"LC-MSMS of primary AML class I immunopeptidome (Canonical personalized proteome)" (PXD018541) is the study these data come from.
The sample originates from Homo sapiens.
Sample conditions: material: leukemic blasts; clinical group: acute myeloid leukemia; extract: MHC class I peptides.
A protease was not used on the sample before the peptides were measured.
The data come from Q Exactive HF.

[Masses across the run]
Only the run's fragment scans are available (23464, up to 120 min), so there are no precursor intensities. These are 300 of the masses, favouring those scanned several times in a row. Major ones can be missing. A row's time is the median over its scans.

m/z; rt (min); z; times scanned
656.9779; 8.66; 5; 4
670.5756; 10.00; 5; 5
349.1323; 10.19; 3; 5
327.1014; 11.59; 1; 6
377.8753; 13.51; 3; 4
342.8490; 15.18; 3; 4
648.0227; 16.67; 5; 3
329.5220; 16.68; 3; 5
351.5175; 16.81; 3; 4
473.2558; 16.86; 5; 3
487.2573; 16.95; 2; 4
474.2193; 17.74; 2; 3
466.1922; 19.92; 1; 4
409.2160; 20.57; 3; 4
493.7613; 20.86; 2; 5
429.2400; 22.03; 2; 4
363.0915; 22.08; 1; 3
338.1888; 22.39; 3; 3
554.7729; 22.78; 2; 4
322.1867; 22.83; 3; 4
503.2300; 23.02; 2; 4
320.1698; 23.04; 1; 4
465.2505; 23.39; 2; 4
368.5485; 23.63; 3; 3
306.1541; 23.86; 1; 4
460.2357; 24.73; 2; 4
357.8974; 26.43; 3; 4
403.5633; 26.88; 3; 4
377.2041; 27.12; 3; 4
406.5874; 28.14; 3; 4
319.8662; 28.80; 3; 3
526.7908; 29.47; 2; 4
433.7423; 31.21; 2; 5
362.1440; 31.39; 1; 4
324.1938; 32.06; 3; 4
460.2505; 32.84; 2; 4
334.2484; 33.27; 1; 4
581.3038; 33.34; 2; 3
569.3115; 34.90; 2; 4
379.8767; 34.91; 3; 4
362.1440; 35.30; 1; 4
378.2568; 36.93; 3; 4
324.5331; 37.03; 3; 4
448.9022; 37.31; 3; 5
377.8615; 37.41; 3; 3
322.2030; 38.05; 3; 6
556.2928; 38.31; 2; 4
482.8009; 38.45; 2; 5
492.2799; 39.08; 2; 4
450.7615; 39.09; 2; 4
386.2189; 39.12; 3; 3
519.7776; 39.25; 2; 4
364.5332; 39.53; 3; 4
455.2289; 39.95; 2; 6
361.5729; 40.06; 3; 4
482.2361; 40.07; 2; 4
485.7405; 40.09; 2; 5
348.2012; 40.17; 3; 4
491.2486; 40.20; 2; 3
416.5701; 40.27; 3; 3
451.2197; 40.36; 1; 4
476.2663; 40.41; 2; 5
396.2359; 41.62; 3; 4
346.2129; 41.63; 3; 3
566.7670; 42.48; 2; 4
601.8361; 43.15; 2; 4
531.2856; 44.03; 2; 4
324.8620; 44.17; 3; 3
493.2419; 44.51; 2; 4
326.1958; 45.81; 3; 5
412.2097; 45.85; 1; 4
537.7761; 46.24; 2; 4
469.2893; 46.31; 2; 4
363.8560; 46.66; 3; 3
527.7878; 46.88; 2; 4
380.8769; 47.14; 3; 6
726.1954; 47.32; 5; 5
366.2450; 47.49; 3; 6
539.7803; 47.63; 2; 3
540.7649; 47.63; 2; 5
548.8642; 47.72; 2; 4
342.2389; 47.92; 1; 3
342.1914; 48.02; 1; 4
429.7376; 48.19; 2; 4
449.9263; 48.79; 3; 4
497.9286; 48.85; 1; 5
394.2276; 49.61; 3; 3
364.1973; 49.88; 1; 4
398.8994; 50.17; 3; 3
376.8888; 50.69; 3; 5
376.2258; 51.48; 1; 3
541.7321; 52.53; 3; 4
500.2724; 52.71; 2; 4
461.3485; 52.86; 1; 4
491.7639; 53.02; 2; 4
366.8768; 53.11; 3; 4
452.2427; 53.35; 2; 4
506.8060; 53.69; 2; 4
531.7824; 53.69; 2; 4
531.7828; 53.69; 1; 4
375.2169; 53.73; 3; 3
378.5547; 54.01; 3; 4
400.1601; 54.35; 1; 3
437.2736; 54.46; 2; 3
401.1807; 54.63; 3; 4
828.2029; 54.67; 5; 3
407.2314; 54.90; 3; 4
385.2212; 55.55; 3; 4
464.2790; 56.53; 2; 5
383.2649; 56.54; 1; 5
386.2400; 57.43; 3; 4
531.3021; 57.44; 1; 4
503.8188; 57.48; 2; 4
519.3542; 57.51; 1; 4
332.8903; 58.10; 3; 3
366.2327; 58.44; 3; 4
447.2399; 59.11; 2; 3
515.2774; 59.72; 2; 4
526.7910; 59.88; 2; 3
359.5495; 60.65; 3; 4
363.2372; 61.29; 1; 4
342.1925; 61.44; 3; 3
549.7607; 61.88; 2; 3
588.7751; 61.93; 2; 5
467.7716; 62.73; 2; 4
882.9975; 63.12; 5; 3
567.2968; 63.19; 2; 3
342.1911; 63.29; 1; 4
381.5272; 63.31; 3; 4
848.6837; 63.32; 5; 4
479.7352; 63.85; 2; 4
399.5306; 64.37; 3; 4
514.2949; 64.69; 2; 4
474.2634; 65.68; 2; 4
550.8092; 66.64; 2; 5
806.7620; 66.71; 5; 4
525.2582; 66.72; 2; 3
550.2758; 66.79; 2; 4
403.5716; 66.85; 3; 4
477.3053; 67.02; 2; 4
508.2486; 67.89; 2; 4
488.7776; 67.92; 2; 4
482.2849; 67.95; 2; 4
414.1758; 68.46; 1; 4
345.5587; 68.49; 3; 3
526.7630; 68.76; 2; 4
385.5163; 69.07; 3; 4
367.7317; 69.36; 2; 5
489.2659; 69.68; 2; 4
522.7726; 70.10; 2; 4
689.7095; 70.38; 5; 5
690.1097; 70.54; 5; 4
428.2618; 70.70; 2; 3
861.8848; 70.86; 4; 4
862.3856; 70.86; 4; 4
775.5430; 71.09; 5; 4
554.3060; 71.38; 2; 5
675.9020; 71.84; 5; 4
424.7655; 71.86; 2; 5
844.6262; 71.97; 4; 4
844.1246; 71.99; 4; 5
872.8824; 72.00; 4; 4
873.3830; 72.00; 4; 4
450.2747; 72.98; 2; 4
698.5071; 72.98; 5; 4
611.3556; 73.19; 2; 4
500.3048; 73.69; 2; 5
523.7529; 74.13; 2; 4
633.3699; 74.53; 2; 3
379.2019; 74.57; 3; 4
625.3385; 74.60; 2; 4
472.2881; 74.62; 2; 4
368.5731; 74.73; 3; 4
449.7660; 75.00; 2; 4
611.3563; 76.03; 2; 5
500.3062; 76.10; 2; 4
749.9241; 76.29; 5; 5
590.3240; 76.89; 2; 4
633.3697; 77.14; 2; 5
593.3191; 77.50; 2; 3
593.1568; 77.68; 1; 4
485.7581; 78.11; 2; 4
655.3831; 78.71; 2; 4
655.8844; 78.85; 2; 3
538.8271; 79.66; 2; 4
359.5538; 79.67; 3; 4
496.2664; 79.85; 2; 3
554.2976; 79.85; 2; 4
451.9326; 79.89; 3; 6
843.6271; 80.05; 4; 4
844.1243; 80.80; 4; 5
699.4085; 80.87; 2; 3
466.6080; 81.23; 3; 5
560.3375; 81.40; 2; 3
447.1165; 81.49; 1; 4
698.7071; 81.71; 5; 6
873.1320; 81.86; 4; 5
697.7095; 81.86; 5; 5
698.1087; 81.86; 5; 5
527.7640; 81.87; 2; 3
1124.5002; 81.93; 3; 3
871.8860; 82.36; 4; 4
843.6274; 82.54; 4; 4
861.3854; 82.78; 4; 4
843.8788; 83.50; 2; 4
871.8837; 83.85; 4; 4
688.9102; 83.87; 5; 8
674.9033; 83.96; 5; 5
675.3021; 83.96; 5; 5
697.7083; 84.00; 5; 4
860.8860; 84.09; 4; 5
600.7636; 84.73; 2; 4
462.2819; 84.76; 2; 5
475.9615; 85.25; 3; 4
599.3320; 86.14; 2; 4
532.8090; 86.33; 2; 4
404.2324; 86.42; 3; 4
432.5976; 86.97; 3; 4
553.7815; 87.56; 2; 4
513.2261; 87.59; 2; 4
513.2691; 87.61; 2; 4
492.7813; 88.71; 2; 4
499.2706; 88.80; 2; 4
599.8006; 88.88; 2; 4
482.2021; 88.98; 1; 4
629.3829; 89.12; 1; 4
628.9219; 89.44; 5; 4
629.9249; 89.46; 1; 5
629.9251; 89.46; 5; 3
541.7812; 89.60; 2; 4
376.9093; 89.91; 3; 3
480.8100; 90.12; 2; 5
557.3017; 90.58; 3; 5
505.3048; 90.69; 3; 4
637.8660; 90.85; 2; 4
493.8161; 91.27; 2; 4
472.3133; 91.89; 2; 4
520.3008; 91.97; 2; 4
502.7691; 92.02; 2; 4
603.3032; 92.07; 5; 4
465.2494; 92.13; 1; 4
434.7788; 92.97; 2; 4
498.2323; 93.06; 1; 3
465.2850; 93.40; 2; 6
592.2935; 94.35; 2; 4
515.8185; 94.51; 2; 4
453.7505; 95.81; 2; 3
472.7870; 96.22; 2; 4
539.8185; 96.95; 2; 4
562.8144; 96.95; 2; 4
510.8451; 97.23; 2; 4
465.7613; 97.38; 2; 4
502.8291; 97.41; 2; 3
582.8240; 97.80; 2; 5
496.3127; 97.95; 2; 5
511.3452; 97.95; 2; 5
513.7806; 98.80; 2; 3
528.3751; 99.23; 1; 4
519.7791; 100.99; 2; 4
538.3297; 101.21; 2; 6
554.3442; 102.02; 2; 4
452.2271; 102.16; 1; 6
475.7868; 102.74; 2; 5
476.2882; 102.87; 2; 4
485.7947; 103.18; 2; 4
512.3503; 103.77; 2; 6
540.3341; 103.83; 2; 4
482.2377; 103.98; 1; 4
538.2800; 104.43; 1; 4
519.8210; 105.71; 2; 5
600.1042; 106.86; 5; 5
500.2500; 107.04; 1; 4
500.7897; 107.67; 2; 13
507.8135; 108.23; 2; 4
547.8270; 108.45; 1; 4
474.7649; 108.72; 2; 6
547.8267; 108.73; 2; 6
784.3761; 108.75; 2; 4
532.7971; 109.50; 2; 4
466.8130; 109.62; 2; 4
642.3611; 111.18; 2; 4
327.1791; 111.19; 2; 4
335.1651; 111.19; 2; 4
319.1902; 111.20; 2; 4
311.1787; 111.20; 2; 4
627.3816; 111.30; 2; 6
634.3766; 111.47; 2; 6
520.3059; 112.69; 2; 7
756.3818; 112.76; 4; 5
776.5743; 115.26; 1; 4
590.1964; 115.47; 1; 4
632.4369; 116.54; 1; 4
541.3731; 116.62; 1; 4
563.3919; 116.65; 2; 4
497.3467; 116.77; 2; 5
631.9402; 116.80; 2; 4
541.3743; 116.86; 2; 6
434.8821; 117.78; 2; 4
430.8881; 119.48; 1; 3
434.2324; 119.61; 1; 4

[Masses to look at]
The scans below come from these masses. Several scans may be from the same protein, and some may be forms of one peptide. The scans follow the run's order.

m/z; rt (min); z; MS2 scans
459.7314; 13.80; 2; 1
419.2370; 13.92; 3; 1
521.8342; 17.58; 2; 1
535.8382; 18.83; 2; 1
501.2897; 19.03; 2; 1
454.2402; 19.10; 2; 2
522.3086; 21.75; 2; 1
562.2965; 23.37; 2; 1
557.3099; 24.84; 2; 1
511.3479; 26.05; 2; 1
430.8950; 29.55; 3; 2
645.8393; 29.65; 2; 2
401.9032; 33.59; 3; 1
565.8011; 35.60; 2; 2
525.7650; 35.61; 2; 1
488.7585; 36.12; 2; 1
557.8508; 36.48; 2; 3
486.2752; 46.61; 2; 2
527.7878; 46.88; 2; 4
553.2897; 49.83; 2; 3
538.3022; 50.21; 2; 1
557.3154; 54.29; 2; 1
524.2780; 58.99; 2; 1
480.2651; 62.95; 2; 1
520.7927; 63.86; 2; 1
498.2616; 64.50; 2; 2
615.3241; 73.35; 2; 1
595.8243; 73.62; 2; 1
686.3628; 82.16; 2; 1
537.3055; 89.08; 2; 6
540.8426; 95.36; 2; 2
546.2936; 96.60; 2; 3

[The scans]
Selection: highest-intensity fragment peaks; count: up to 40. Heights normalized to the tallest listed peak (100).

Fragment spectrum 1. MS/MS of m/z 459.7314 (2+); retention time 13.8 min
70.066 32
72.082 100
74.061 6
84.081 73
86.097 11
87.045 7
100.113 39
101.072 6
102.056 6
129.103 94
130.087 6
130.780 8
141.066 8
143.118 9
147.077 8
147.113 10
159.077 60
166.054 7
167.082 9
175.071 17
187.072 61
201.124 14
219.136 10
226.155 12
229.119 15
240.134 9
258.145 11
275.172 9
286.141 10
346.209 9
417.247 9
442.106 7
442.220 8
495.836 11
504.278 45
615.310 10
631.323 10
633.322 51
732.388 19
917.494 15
Call: DAVESAAQK (high, 99%)
From: Probable RNA polymerase II nuclear localization protein SLC7A6OS (SLC7A6OS, Q96CW6)
Interpreted peaks: 72.082 imm. V, 129.103 y1-H2O, 84.081 imm. K-NH3, 187.072 b2, 159.077 a2, 633.322 y6, 504.278 y5, 732.388 y7, 229.119 int VE, 201.124 int VE-CO, 258.145 a3, 615.310 y6-H2O, 147.113 y1, 286.141 b3, 275.172 y2, 346.209 y3, 417.247 y4, 130.087 y1-NH3, 101.072 imm. Q, 102.056 imm. E

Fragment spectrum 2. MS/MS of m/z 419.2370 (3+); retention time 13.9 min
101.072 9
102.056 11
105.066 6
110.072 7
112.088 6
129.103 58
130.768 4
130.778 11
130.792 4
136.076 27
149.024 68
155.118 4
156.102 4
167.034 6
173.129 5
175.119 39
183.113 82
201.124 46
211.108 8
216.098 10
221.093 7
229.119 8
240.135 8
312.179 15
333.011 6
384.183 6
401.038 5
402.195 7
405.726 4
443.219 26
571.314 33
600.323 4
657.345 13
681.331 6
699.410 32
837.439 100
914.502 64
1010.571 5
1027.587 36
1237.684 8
Call: EVLSQKKMHR (high, 99%)
From: Filamin-A (FLNA, P21333)
Interpreted peaks: 914.502 y7, 201.124 a2, 175.119 y1, 1027.587 y8, 571.314 y4, 699.410 y5, 443.219 y3, 312.179 y2, 102.056 a1, 216.098 int SQ, 101.072 imm. Q, 211.108 b2-H2O, 229.119 b2, 110.072 imm. H, 112.088 imm. R-NH3, 405.726 y6-NH3^2+

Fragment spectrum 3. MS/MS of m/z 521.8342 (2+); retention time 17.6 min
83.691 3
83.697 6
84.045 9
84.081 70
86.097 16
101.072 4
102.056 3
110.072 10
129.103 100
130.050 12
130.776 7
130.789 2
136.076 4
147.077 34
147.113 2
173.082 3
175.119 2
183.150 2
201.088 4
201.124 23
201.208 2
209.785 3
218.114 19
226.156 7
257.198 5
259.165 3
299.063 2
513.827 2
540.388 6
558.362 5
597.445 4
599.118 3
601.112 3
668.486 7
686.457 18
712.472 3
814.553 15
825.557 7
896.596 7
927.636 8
Call: DIKKKVIAQ (high, 99%)
From: F-box/LRR-repeat protein 5 (FBXL5, Q9UKA1)
Interpreted peaks: 84.081 imm. K-NH3, 147.077 y1, 201.124 a2, 218.114 y2, 686.457 y6, 86.097 imm. L/I, 814.553 y7, 130.050 y1-NH3, 84.045 imm. Q-NH3, 927.636 y8, 896.596 b8, 825.557 b7, 558.362 y5, 201.088 y2-NH3, 101.072 imm. Q, 712.472 b6

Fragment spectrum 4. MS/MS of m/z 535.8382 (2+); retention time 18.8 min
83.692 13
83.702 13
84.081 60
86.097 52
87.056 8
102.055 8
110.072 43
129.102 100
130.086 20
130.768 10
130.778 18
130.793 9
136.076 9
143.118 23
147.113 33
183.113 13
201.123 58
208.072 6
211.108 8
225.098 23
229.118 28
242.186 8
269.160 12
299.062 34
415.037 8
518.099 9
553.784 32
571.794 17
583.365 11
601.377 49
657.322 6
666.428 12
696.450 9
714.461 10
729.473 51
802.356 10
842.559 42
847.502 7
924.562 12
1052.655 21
Call: EVLKNRAIK (high, 99%)
From: Nuclear pore complex protein Nup50 (NUP50, Q9UKX7)
Interpreted peaks: 129.102 y1-H2O, 84.081 imm. K-NH3, 201.123 a2, 86.097 imm. L/I, 729.473 y6, 601.377 y5, 842.559 y7, 147.113 y1, 229.118 b2, 130.086 y1-NH3, 924.562 b8, 242.186 y2-H2O, 102.055 a1, 211.108 b2-H2O, 87.056 imm. N

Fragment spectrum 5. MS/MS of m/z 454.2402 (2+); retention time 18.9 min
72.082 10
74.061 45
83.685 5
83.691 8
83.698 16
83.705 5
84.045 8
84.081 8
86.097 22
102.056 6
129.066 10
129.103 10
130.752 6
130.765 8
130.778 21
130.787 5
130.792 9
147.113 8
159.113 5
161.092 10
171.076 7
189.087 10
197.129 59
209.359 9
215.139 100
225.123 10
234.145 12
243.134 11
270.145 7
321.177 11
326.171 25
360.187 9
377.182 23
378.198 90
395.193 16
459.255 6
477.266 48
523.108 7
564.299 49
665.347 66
Call: EITSVGSSK (high, 99%)
From: Translation initiation factor eIF2B subunit delta (EIF2B4, Q9UI10)
Interpreted peaks: 215.139 a2, 378.198 y4, 665.347 y7, 564.299 y6, 477.266 y5, 74.061 imm. T, 326.171 b3-H2O, 86.097 imm. L/I, 234.145 y2, 243.134 b2, 321.177 y3, 225.123 b2-H2O, 161.092 int TS-CO, 72.082 imm. V, 129.103 y1-H2O, 189.087 int TS, 360.187 y4-H2O, 147.113 y1, 84.081 imm. K-NH3, 84.045 imm. E-H2O, 171.076 int TS-H2O, 459.255 y5-H2O, 102.056 a1

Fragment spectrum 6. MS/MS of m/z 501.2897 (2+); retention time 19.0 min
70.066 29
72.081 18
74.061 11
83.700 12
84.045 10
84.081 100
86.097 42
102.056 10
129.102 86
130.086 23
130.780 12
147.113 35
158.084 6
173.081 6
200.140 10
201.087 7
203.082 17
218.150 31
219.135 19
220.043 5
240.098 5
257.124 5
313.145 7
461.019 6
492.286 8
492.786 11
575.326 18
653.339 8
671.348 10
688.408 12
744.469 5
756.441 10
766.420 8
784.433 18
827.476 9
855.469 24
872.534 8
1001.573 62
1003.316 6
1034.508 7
Call: EQGRVTIAK (high, 99%)
From: DNA replication licensing factor MCM3 (MCM3, P25205)
Interpreted peaks: 84.081 imm. K-NH3, 129.102 y1-H2O, 1001.573 precursor, 86.097 imm. L/I, 147.113 y1, 218.150 y2, 855.469 b8, 130.086 y1-NH3, 784.433 b7, 72.081 imm. V, 74.061 imm. T, 756.441 a7, 84.045 imm. E-H2O, 671.348 b6, 102.056 a1, 200.140 y2-H2O, 827.476 a8, 492.286 precursor-H2O^2+, 872.534 y8, 766.420 b7-H2O, 653.339 b6-H2O, 240.098 b2-H2O, 744.469 y7

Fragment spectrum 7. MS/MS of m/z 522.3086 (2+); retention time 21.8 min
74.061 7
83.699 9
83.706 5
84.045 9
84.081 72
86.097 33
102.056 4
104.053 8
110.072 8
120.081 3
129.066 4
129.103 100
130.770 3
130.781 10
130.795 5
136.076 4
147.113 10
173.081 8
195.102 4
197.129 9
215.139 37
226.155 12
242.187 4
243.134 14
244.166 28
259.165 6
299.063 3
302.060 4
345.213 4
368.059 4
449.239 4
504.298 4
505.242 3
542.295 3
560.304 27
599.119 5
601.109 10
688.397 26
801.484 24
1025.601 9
Call: EILKSQTPK (high, 99%)
From: Centrosomal protein of 170 kDa (CEP170, Q5SW79)
Interpreted peaks: 129.103 y1-H2O, 84.081 imm. K-NH3, 215.139 a2, 86.097 imm. L/I, 244.166 y2, 560.304 y5, 688.397 y6, 801.484 y7, 243.134 b2, 226.155 y2-H2O, 147.113 y1, 84.045 imm. E-H2O, 74.061 imm. T, 102.056 a1, 345.213 y3, 542.295 y5-H2O

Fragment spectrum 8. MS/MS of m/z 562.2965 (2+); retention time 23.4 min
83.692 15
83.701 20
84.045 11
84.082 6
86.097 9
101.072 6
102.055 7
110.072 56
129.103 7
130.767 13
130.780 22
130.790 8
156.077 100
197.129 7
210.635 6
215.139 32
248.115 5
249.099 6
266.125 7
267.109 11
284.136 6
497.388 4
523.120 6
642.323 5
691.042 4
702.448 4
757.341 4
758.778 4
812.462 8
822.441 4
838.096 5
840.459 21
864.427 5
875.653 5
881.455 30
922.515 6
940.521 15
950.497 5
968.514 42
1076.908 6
Call: EINERVVQH (high, 99%)
From: Inositol 1,4,5-trisphosphate-gated calcium channel ITPR1 (ITPR1, Q14643)
Interpreted peaks: 156.077 y1, 110.072 imm. H, 968.514 b8, 215.139 a2, 881.455 y7, 840.459 b7, 940.521 a8, 267.109 y2-NH3, 84.045 imm. E-H2O, 86.097 imm. L/I, 812.462 a7, 102.055 a1, 266.125 y2-H2O, 284.136 y2, 101.072 imm. Q, 642.323 b5, 864.427 y7-NH3, 822.441 b7-H2O

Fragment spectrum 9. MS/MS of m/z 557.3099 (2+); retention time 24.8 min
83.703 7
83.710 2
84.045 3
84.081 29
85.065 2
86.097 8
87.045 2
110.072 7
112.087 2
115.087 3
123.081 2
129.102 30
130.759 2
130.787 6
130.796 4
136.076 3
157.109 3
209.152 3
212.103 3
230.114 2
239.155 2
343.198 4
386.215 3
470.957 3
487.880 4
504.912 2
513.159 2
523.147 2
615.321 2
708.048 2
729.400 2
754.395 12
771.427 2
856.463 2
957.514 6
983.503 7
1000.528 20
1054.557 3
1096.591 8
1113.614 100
Call: RTQTQRPNL (fairly high, 90%)
From: RNA-binding protein 27 (RBM27, Q9P2N5)
Interpreted peaks: 1113.614 precursor, 754.395 b6-NH3, 86.097 imm. L/I, 957.514 y8, 343.198 y3, 386.215 b3, 84.045 imm. Q-NH3, 112.087 imm. R-NH3, 615.321 b5, 856.463 y7, 771.427 b6

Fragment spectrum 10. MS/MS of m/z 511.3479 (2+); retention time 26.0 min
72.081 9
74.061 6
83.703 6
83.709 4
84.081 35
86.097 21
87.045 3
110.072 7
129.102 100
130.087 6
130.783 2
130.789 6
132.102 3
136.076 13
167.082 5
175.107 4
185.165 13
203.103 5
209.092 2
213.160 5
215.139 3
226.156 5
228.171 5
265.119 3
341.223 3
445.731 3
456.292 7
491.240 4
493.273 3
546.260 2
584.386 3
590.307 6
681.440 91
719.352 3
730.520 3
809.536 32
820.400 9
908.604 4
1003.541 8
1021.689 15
Call: IVKPKPRAL (high, 99%)
From: Phosphatidate phosphatase LPIN2 (LPIN2, Q92539)
Interpreted peaks: 681.440 y6, 84.081 imm. K-NH3, 809.536 y7, 86.097 imm. L/I, 1021.689 precursor, 185.165 a2, 72.081 imm. V, 456.292 y4, 228.171 int VK, 226.156 int KP, 213.160 b2, 908.604 y8, 341.223 y6^2+, 584.386 y5, 132.102 y1
Another precursor seems to contribute: TTTEVNMAR, 2+, precursor 511.75. Ions: 203.103 b2, 491.240 y4, 590.307 y5, 719.352 y6, 820.400 y7

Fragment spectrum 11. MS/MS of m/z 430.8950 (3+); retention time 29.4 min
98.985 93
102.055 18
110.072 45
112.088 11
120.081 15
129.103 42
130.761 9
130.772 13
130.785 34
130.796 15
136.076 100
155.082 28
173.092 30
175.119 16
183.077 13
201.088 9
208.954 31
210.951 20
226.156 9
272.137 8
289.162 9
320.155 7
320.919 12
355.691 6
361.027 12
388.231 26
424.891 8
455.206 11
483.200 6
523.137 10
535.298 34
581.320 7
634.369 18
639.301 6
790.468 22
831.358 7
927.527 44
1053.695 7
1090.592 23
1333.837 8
Call: EAYHRVFVNR (high, 99%)
From: Cytosolic purine 5'-nucleotidase (NT5C2, P49902)
Interpreted peaks: 136.076 imm. Y, 110.072 imm. H, 927.527 y7, 535.298 y4, 173.092 a2, 388.231 y3, 1090.592 y8, 790.468 y6, 634.369 y5, 102.055 a1, 175.119 y1, 120.081 imm. F, 183.077 b2-H2O, 112.088 imm. R-NH3, 289.162 y2, 201.088 b2, 424.891 precursor-H2O^3+, 272.137 y2-NH3, 581.320 y9^2+, 320.155 b5-H2O^2+, 483.200 b4-H2O, 639.301 b5-H2O

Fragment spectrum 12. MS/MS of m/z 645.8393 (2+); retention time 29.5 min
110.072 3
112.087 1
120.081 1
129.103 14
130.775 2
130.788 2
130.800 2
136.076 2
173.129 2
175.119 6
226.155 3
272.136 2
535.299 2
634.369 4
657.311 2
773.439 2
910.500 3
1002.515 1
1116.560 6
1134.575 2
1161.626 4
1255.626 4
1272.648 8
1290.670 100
Same neutral mass as scan 11, at another charge and at about the same time. Shared peaks include that scan's y1, y4 and y5.
Call: EAYHRVFVNR (high, 99%)
From: Cytosolic purine 5'-nucleotidase (NT5C2, P49902)
Interpreted peaks: 1290.670 precursor, 175.119 y1, 1116.560 b9, 1161.626 y9, 634.369 y5, 910.500 y7-NH3, 110.072 imm. H, 773.439 y6-NH3, 136.076 imm. Y, 535.299 y4, 657.311 b5, 272.136 y2-NH3, 120.081 imm. F, 1002.515 b8, 112.087 imm. R-NH3

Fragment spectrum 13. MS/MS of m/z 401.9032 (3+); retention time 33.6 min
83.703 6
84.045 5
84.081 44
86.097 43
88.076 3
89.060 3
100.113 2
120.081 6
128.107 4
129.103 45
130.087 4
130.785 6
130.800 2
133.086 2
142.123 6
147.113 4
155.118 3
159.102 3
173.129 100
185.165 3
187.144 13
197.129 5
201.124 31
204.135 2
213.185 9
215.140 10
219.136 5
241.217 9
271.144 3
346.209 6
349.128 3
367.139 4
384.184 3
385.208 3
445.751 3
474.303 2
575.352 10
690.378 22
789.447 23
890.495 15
Call: TVITVDTKAAGK (high, 99%)
From: Filamin-A (FLNA, P21333)
Interpreted peaks: 173.129 a2, 129.103 y1-H2O, 84.081 imm. K-NH3, 86.097 imm. L/I, 201.124 b2, 789.447 y8, 690.378 y7, 890.495 y9, 187.144 int IT-CO, 575.352 y6, 215.140 int IT, 346.209 y4, 197.129 int IT-H2O, 147.113 y1, 130.087 y1-NH3, 445.751 y9^2+, 204.135 y2, 474.303 y5

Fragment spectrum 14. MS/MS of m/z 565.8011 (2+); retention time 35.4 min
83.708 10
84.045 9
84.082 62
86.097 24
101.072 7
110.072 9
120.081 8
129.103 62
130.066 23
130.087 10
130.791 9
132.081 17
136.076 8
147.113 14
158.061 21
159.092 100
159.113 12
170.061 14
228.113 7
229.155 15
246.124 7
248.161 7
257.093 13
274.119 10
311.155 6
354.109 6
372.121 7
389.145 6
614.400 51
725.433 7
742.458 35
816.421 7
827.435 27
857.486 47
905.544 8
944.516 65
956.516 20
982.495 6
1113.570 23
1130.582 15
Call: WSDQPRITK (high, 99%)
From: Lysine-specific demethylase 9 (RSBN1, Q5VWQ0)
Interpreted peaks: 159.092 imm. W, 944.516 y8, 129.103 y1-H2O, 84.082 imm. K-NH3, 614.400 y5, 857.486 y7, 742.458 y6, 86.097 imm. L/I, 147.113 y1, 130.087 y1-NH3, 274.119 b2, 84.045 imm. Q-NH3, 246.124 a2, 101.072 imm. Q, 248.161 y2, 725.433 y6-NH3, 389.145 b3

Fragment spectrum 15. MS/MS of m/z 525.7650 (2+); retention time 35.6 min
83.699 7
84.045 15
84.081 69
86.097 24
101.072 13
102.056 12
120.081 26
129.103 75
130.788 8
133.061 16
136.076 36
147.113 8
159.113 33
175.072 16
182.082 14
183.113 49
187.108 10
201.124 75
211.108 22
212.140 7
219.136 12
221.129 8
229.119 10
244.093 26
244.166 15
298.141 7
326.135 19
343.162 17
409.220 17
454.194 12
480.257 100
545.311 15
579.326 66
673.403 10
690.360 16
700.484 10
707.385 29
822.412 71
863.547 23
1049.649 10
Call: EVDQVARAY (high, 99%)
From: Protein SCO1 homolog, mitochondrial (SCO1, O75880)
Interpreted peaks: 480.257 y4, 201.124 a2, 822.412 y7, 579.326 y5, 136.076 imm. Y, 707.385 y6, 244.093 int DQ, 211.108 b2-H2O, 326.135 b3-H2O, 343.162 int VDQ, 409.220 y3, 690.360 y6-NH3, 84.045 imm. E-H2O, 182.082 y1, 101.072 imm. Q, 454.194 b4-H2O, 102.056 a1, 229.119 b2

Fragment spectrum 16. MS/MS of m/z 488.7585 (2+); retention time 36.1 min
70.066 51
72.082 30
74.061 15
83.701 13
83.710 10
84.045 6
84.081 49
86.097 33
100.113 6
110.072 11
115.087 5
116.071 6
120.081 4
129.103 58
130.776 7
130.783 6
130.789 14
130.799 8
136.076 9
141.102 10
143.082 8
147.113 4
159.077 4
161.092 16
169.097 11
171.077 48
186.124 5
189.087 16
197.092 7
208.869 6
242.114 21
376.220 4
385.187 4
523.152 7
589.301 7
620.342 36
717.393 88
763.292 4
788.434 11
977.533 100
Call: TSAPPFASAK (high, 99%)
From: Nuclear pore complex protein Nup50 (NUP50, Q9UKX7)
Interpreted peaks: 717.393 y7, 129.103 y1-H2O, 70.066 imm. P, 84.081 imm. K-NH3, 171.077 b2-H2O, 620.342 y6, 242.114 b3-H2O, 161.092 a2, 189.087 b2, 74.061 a1, 169.097 int AP, 788.434 y8, 141.102 int AP-CO, 120.081 imm. F, 376.220 y4, 147.113 y1, 159.077 int SA

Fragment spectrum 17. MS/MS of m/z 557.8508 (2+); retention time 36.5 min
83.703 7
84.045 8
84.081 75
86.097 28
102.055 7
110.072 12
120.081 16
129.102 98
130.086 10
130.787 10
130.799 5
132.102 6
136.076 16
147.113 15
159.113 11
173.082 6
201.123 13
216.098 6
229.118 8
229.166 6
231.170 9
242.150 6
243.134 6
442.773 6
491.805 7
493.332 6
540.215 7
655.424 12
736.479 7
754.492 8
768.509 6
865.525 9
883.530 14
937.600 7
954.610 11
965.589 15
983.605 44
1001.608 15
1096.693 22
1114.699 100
Call: ELRKKLSQL (high, 99%)
From: RNA-binding protein 27 (RBM27, Q9P2N5)
Interpreted peaks: 1114.699 precursor, 84.081 imm. K-NH3, 983.605 b8, 86.097 imm. L/I, 965.589 b8-H2O, 655.424 b5, 84.045 imm. E-H2O, 102.055 a1, 132.102 y1, 243.134 b2, 768.509 b6, 242.150 y2-H2O, 493.332 y8^2+

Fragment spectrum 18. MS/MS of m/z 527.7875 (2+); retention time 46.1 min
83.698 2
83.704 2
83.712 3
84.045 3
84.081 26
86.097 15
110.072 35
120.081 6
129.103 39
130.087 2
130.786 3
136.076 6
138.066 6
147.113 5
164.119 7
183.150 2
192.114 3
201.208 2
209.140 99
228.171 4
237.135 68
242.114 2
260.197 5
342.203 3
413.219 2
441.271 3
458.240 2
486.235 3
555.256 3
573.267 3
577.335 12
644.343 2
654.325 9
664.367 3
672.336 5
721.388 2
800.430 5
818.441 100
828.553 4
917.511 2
Call: HVPGSPFSVK (high, 99%)
From: Filamin-A (FLNA, P21333)
Interpreted peaks: 818.441 y8, 209.140 a2, 237.135 b2, 129.103 y1-H2O, 110.072 imm. H, 84.081 imm. K-NH3, 577.335 y5, 120.081 imm. F, 147.113 y1, 800.430 y8-H2O, 228.171 y2-H2O, 573.267 int PGSPFS, 664.367 y6, 486.235 int PGSPF, 917.511 y9, 130.087 y1-NH3, 721.388 y7, 242.114 int PGS

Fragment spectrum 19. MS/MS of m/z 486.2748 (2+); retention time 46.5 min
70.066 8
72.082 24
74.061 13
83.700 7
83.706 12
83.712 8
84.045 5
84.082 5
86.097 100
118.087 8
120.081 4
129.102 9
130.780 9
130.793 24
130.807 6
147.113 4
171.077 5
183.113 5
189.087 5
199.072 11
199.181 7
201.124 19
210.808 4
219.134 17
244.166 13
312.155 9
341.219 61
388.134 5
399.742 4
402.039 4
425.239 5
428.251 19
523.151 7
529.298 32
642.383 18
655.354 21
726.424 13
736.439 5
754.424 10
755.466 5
Call: ESLLTSPPK (high, 99%)
From: E3 ubiquitin-protein ligase TRIP12 (TRIP12, Q14669)
Interpreted peaks: 86.097 imm. L/I, 341.219 y3, 529.298 y5, 428.251 y4, 201.124 int SL, 642.383 y6, 74.061 imm. T, 244.166 y2, 199.072 b2-H2O, 129.102 y1-H2O, 312.155 b3-H2O, 70.066 imm. P, 84.082 imm. K-NH3, 755.466 y7, 183.113 int SL-H2O, 425.239 b4-H2O, 189.087 a2, 84.045 imm. E-H2O, 147.113 y1

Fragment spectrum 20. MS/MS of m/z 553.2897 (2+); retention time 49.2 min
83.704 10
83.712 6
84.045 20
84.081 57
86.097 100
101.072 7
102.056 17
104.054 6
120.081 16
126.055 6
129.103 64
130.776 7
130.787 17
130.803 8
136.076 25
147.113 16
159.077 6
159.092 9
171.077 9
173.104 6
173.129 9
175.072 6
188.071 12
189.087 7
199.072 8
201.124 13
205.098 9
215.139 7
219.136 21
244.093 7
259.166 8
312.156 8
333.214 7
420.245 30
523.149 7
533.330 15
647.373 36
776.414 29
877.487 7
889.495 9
Call: ESLENISSVK (high, 99%)
From: Rab3 GTPase-activating protein catalytic subunit (RAB3GAP1, Q15042)
Interpreted peaks: 86.097 imm. L/I, 129.103 y1-H2O, 84.081 imm. K-NH3, 647.373 y6, 420.245 y4, 776.414 y7, 84.045 imm. E-H2O, 102.056 a1, 147.113 y1, 533.330 y5, 201.124 int SL, 173.129 int SL-CO, 889.495 y8, 199.072 b2-H2O, 312.156 b3-H2O, 189.087 a2, 333.214 y3, 244.093 int EN, 175.072 int SS

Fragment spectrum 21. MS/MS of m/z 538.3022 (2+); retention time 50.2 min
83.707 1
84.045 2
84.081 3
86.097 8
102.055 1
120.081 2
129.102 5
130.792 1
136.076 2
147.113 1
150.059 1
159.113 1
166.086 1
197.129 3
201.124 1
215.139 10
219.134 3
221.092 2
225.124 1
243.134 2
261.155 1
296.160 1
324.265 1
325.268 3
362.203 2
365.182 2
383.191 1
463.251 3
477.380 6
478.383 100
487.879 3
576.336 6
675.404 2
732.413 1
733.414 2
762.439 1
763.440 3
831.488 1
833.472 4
Call: EIASVLTSQK (high, 99%)
From: Xaa-Pro dipeptidase (PEPD, P12955)
Interpreted peaks: 215.139 a2, 86.097 imm. L/I, 576.336 y5, 129.102 y1-H2O, 833.472 y8, 463.251 y4, 84.081 imm. K-NH3, 362.203 y3, 675.404 y6, 243.134 b2, 84.045 imm. E-H2O, 762.439 y7, 296.160 b3-H2O, 147.113 y1, 383.191 b4-H2O, 225.124 b2-H2O, 102.055 a1

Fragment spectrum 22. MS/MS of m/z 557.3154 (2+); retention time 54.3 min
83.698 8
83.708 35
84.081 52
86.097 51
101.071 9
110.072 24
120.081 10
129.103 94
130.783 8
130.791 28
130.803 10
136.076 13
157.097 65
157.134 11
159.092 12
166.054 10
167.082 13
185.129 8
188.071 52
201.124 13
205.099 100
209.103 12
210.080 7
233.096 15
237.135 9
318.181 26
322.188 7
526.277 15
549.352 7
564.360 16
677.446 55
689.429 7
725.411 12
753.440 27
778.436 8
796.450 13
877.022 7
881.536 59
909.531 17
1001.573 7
Call: TMKKVHALW (high, 99%)
From: Tissue factor pathway inhibitor (TFPI, P10646)
Interpreted peaks: 205.099 y1, 881.536 y7, 84.081 imm. K-NH3, 86.097 imm. L/I, 753.440 y6, 318.181 y2, 110.072 imm. H, 909.531 b8, 526.277 y4, 233.096 b2, 796.450 b7, 159.092 imm. W, 725.411 b6, 778.436 b7-H2O, 322.188 int HAL

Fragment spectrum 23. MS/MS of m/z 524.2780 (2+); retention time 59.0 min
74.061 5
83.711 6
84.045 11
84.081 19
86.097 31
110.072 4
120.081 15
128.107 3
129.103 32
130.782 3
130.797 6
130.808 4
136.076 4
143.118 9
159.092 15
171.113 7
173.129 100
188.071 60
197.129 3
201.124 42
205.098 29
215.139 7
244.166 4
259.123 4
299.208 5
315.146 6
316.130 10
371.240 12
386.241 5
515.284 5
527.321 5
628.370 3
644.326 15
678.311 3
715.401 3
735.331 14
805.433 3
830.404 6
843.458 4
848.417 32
Call: VAKLDTSQW (high, 99%)
From: H/ACA ribonucleoprotein complex subunit DKC1 (DKC1, O60832)
Interpreted peaks: 86.097 imm. L/I, 205.098 y1, 84.081 imm. K-NH3, 159.092 imm. W, 84.045 imm. Q-NH3, 316.130 y2-NH3, 143.118 a2, 171.113 b2, 315.146 y2-H2O, 299.208 b3, 74.061 imm. T, 527.321 b5, 843.458 b8, 715.401 b7, 628.370 b6

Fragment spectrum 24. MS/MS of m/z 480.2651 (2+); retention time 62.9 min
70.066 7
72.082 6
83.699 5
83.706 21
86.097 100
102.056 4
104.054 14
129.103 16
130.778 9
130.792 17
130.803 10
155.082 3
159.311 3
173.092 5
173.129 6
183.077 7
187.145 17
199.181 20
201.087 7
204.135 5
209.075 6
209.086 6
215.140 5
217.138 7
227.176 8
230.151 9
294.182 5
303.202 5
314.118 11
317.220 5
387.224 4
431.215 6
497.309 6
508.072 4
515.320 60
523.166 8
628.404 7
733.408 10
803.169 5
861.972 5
Call: EAMLPTLGK (high, 99%)
From: E3 ubiquitin-protein ligase MIB1 (MIB1, Q86YT6)
Interpreted peaks: 86.097 imm. L/I, 515.320 y5, 187.145 int TL-CO, 129.103 y1-H2O, 104.054 imm. M, 314.118 b3-H2O, 628.404 y6, 70.066 imm. P, 183.077 b2-H2O, 201.087 b2, 497.309 y5-H2O, 173.092 a2, 317.220 y3, 215.140 int TL, 204.135 y2, 102.056 a1

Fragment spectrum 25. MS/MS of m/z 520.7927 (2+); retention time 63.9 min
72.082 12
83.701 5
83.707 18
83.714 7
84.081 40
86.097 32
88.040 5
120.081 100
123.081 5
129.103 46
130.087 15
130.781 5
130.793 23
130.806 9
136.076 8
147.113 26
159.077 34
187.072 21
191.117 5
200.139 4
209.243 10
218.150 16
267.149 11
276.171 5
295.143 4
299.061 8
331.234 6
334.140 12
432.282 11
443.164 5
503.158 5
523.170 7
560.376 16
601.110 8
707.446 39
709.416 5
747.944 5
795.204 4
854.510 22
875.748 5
Call: DAFFKTLAK (high, 99%)
From: Serine/threonine-protein phosphatase 4 regulatory subunit 3B (PPP4R3B, Q5MIZ7)
Interpreted peaks: 120.081 imm. F, 129.103 y1-H2O, 84.081 imm. K-NH3, 707.446 y6, 159.077 a2, 86.097 imm. L/I, 147.113 y1, 854.510 y7, 187.072 b2, 560.376 y5, 218.150 y2, 130.087 y1-NH3, 334.140 b3, 432.282 y4, 267.149 int FF-CO, 331.234 y3, 276.171 int FK, 88.040 a1, 295.143 int FF, 200.139 y2-H2O

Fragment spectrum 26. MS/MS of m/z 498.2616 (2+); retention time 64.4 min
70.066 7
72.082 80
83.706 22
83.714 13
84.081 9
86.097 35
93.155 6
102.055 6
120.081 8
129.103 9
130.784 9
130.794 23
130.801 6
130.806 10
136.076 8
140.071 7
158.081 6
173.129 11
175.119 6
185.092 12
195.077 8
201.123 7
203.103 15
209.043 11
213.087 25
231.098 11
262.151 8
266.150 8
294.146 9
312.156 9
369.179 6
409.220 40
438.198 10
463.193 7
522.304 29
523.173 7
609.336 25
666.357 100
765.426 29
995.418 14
Call: ETVGSIFSR (high, 99%)
From: Small ribosomal subunit protein mS23 (MRPS23, Q9Y3D9)
Interpreted peaks: 666.357 y6, 72.082 imm. V, 409.220 y3, 86.097 imm. L/I, 522.304 y4, 765.426 y7, 213.087 b2-H2O, 609.336 y5, 203.103 a2, 173.129 int TV-CO, 231.098 b2, 312.156 b3-H2O, 262.151 y2, 120.081 imm. F, 201.123 int TV, 175.119 y1, 369.179 b4-H2O, 102.055 a1

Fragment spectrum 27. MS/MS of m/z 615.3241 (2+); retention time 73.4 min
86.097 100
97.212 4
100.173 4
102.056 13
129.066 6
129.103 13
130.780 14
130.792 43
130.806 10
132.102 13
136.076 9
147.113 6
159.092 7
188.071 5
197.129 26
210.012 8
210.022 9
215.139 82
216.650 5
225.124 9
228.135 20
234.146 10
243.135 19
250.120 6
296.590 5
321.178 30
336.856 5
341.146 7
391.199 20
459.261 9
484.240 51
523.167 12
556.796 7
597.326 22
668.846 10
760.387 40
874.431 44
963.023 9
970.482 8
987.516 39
Call: EILNYIYSSK (high, 99%)
From: Transcriptional regulator Kaiso (ZBTB33, Q86T24)
Interpreted peaks: 86.097 imm. L/I, 215.139 a2, 484.240 y4, 874.431 y7, 760.387 y6, 987.516 y8, 321.178 y3, 597.326 y5, 391.199 int LNY, 228.135 int LN, 243.135 b2, 129.103 y1-H2O, 102.056 a1, 234.146 y2, 136.076 imm. Y, 225.124 b2-H2O, 970.482 y8-NH3, 147.113 y1

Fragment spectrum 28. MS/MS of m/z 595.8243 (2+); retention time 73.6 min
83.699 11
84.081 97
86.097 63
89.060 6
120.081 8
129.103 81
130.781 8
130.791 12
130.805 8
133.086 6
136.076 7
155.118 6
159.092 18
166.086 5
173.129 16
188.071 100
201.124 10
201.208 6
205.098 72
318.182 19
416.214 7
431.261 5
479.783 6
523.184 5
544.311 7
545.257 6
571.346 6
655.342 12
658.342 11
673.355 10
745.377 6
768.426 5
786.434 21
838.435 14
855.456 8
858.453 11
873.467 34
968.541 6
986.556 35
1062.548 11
Call: KSAEKEISLW (high, 99%)
From: Nucleoside diphosphate kinase B (NME2, P22392)
Interpreted peaks: 84.081 imm. K-NH3, 205.098 y1, 86.097 imm. L/I, 986.556 b9, 873.467 b8, 786.434 b7, 318.182 y2, 159.092 imm. W, 173.129 int IS-CO, 655.342 b6-H2O, 1062.548 y9, 201.124 int IS, 673.355 b6, 855.456 b8-H2O, 544.311 b5, 416.214 b4, 968.541 b9-H2O, 768.426 b7-H2O

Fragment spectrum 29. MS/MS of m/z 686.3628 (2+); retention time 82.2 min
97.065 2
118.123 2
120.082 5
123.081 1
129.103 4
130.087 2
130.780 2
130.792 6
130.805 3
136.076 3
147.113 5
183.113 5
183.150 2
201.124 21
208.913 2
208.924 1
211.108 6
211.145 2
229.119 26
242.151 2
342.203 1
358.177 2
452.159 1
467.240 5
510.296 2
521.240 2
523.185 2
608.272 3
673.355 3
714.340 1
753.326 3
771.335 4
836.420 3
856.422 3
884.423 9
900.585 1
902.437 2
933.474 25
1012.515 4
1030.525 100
Call: EVIPPYYSYLK (high, 99%)
From: Tyrosyl-DNA phosphodiesterase 2 (TDP2, O95551)
Interpreted peaks: 1030.525 y8, 229.119 b2, 933.474 y7, 201.124 a2, 211.108 b2-H2O, 147.113 y1, 467.240 y7^2+, 129.103 y1-H2O, 771.335 int PPYYSY, 1012.515 y8-H2O, 673.355 y5, 836.420 y6, 608.272 int PPYYS, 136.076 imm. Y, 130.087 y1-NH3, 521.240 int PPYY, 510.296 y4, 183.150 int IP-CO, 358.177 int PPY, 211.145 int IP, 342.203 b3

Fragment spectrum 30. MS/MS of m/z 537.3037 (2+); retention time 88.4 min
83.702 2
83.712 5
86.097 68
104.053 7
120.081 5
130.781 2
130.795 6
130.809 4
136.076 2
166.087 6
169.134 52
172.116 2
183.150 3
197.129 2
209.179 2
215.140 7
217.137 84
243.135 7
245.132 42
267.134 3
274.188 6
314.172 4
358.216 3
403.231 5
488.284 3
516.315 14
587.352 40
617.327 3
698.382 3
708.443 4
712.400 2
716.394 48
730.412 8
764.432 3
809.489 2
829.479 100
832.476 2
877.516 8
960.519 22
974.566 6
Call: IMLEALERV (high, 99%)
From: Putative small nuclear ribonucleoprotein G-like protein 15 (SNRPGP15, A8MWD9) (or a close relative)
Interpreted peaks: 829.479 y7, 217.137 a2, 86.097 imm. L/I, 716.394 y6, 245.132 b2, 587.352 y5, 960.519 y8, 516.315 y4, 215.140 int LE-CO, 243.135 int LE, 104.053 imm. M, 274.188 y2, 403.231 y3, 314.172 int LEA, 698.382 y6-H2O, 358.216 b3

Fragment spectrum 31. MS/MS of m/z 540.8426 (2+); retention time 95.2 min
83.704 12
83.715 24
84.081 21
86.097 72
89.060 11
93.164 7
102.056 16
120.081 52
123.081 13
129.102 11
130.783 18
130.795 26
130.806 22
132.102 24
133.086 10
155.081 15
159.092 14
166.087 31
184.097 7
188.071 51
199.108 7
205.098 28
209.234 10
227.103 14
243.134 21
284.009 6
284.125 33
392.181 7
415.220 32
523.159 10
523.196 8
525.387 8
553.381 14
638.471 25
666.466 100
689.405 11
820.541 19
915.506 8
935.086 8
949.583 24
Call: AVRLLLPGEL (fairly high, 85%)
From: Histone H2B type 1-K (H2BC12, O60814) (or a close relative)
Interpreted peaks: 666.466 b6, 86.097 imm. L/I, 284.125 int PGE, 415.220 y4, 638.471 a6, 132.102 y1, 949.583 b9, 243.134 y2-H2O, 820.541 b8, 102.056 imm. E, 553.381 b5, 525.387 a5

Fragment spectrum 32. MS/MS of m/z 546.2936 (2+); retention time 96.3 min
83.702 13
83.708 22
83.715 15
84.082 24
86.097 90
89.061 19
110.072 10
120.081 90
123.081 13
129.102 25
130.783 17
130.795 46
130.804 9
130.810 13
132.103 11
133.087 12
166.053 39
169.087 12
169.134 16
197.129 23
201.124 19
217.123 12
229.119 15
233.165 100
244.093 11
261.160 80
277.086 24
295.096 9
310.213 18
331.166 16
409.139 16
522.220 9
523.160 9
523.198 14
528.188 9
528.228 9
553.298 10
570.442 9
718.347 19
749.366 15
Call: FLLPVINEM[+15.9949] (high, 99%)
From: MORF4 family-associated protein 1-like 1 (MRFAP1L1, Q96HT8) (or a close relative)
Interpreted peaks: 233.165 a2, 86.097 imm. L/I, 120.081 imm. F, 261.160 b2, 166.053 y1, 277.086 y2-H2O, 197.129 int PV, 718.347 y6, 310.213 int LPV, 409.139 y3, 169.134 int PV-CO, 244.093 int NE, 553.298 int PVINE, 295.096 y2, 522.220 y4

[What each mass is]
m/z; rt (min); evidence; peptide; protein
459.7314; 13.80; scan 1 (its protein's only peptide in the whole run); DAVESAAQK; SLC7A6OS (rests on one peptide)
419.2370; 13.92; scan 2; EVLSQKKMHR; FLNA
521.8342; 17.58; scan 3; DIKKKVIAQ; FBXL5
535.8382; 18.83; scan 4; EVLKNRAIK; NUP50
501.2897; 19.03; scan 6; EQGRVTIAK; MCM3
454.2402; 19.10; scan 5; EITSVGSSK; EIF2B4
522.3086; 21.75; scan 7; EILKSQTPK; CEP170
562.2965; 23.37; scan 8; EINERVVQH; ITPR1
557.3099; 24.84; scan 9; RTQTQRPNL; RBM27
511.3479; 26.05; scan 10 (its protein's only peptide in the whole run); IVKPKPRAL; LPIN2 (rests on one peptide)
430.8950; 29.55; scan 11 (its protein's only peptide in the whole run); EAYHRVFVNR; NT5C2 (rests on one peptide)
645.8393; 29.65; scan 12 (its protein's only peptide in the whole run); EAYHRVFVNR; NT5C2 (rests on one peptide)
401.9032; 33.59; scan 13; TVITVDTKAAGK; FLNA
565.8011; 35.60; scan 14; WSDQPRITK; RSBN1
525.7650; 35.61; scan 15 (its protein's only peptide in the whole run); EVDQVARAY; SCO1 (rests on one peptide)
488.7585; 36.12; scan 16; TSAPPFASAK; NUP50
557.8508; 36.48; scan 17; ELRKKLSQL; RBM27
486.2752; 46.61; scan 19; ESLLTSPPK; TRIP12
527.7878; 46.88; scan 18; HVPGSPFSVK; FLNA
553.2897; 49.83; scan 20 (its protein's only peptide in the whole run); ESLENISSVK; RAB3GAP1 (rests on one peptide)
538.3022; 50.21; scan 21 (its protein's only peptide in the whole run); EIASVLTSQK; PEPD (rests on one peptide)
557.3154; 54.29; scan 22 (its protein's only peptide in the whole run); TMKKVHALW; TFPI (rests on one peptide)
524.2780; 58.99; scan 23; VAKLDTSQW; DKC1
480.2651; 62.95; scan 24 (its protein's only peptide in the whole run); EAMLPTLGK; MIB1 (rests on one peptide)
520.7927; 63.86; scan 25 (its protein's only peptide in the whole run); DAFFKTLAK; PPP4R3B (rests on one peptide)
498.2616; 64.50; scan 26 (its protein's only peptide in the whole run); ETVGSIFSR; MRPS23 (rests on one peptide)
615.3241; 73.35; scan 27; EILNYIYSSK; ZBTB33
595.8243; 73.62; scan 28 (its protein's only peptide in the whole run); KSAEKEISLW; NME2 (rests on one peptide)
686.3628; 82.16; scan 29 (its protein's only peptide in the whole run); EVIPPYYSYLK; TDP2 (rests on one peptide)
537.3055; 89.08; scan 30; IMLEALERV; SNRPGP15 (or a close relative)
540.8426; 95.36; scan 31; AVRLLLPGEL; H2BC12 (or a close relative)
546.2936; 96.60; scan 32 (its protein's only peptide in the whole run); FLLPVINEM[+15.9949]; MRFAP1L1 (or a close relative) (rests on one peptide)

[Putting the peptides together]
- Scans 2, 13 and 18: 3 peptides of Filamin-A (FLNA, P21333). These scans cover residues 82-91, 1670-1681 and 2124-2133 of its 2647 residues.
- Scans 4 and 16: 2 peptides of Nuclear pore complex protein Nup50 (NUP50, Q9UKX7). These scans cover residues 33-41 and 95-104 of its 468 residues.
- Scans 9 and 17: 2 peptides of RNA-binding protein 27 (RBM27, Q9P2N5). These scans cover residues 510-518 and 921-929 of its 1060 residues.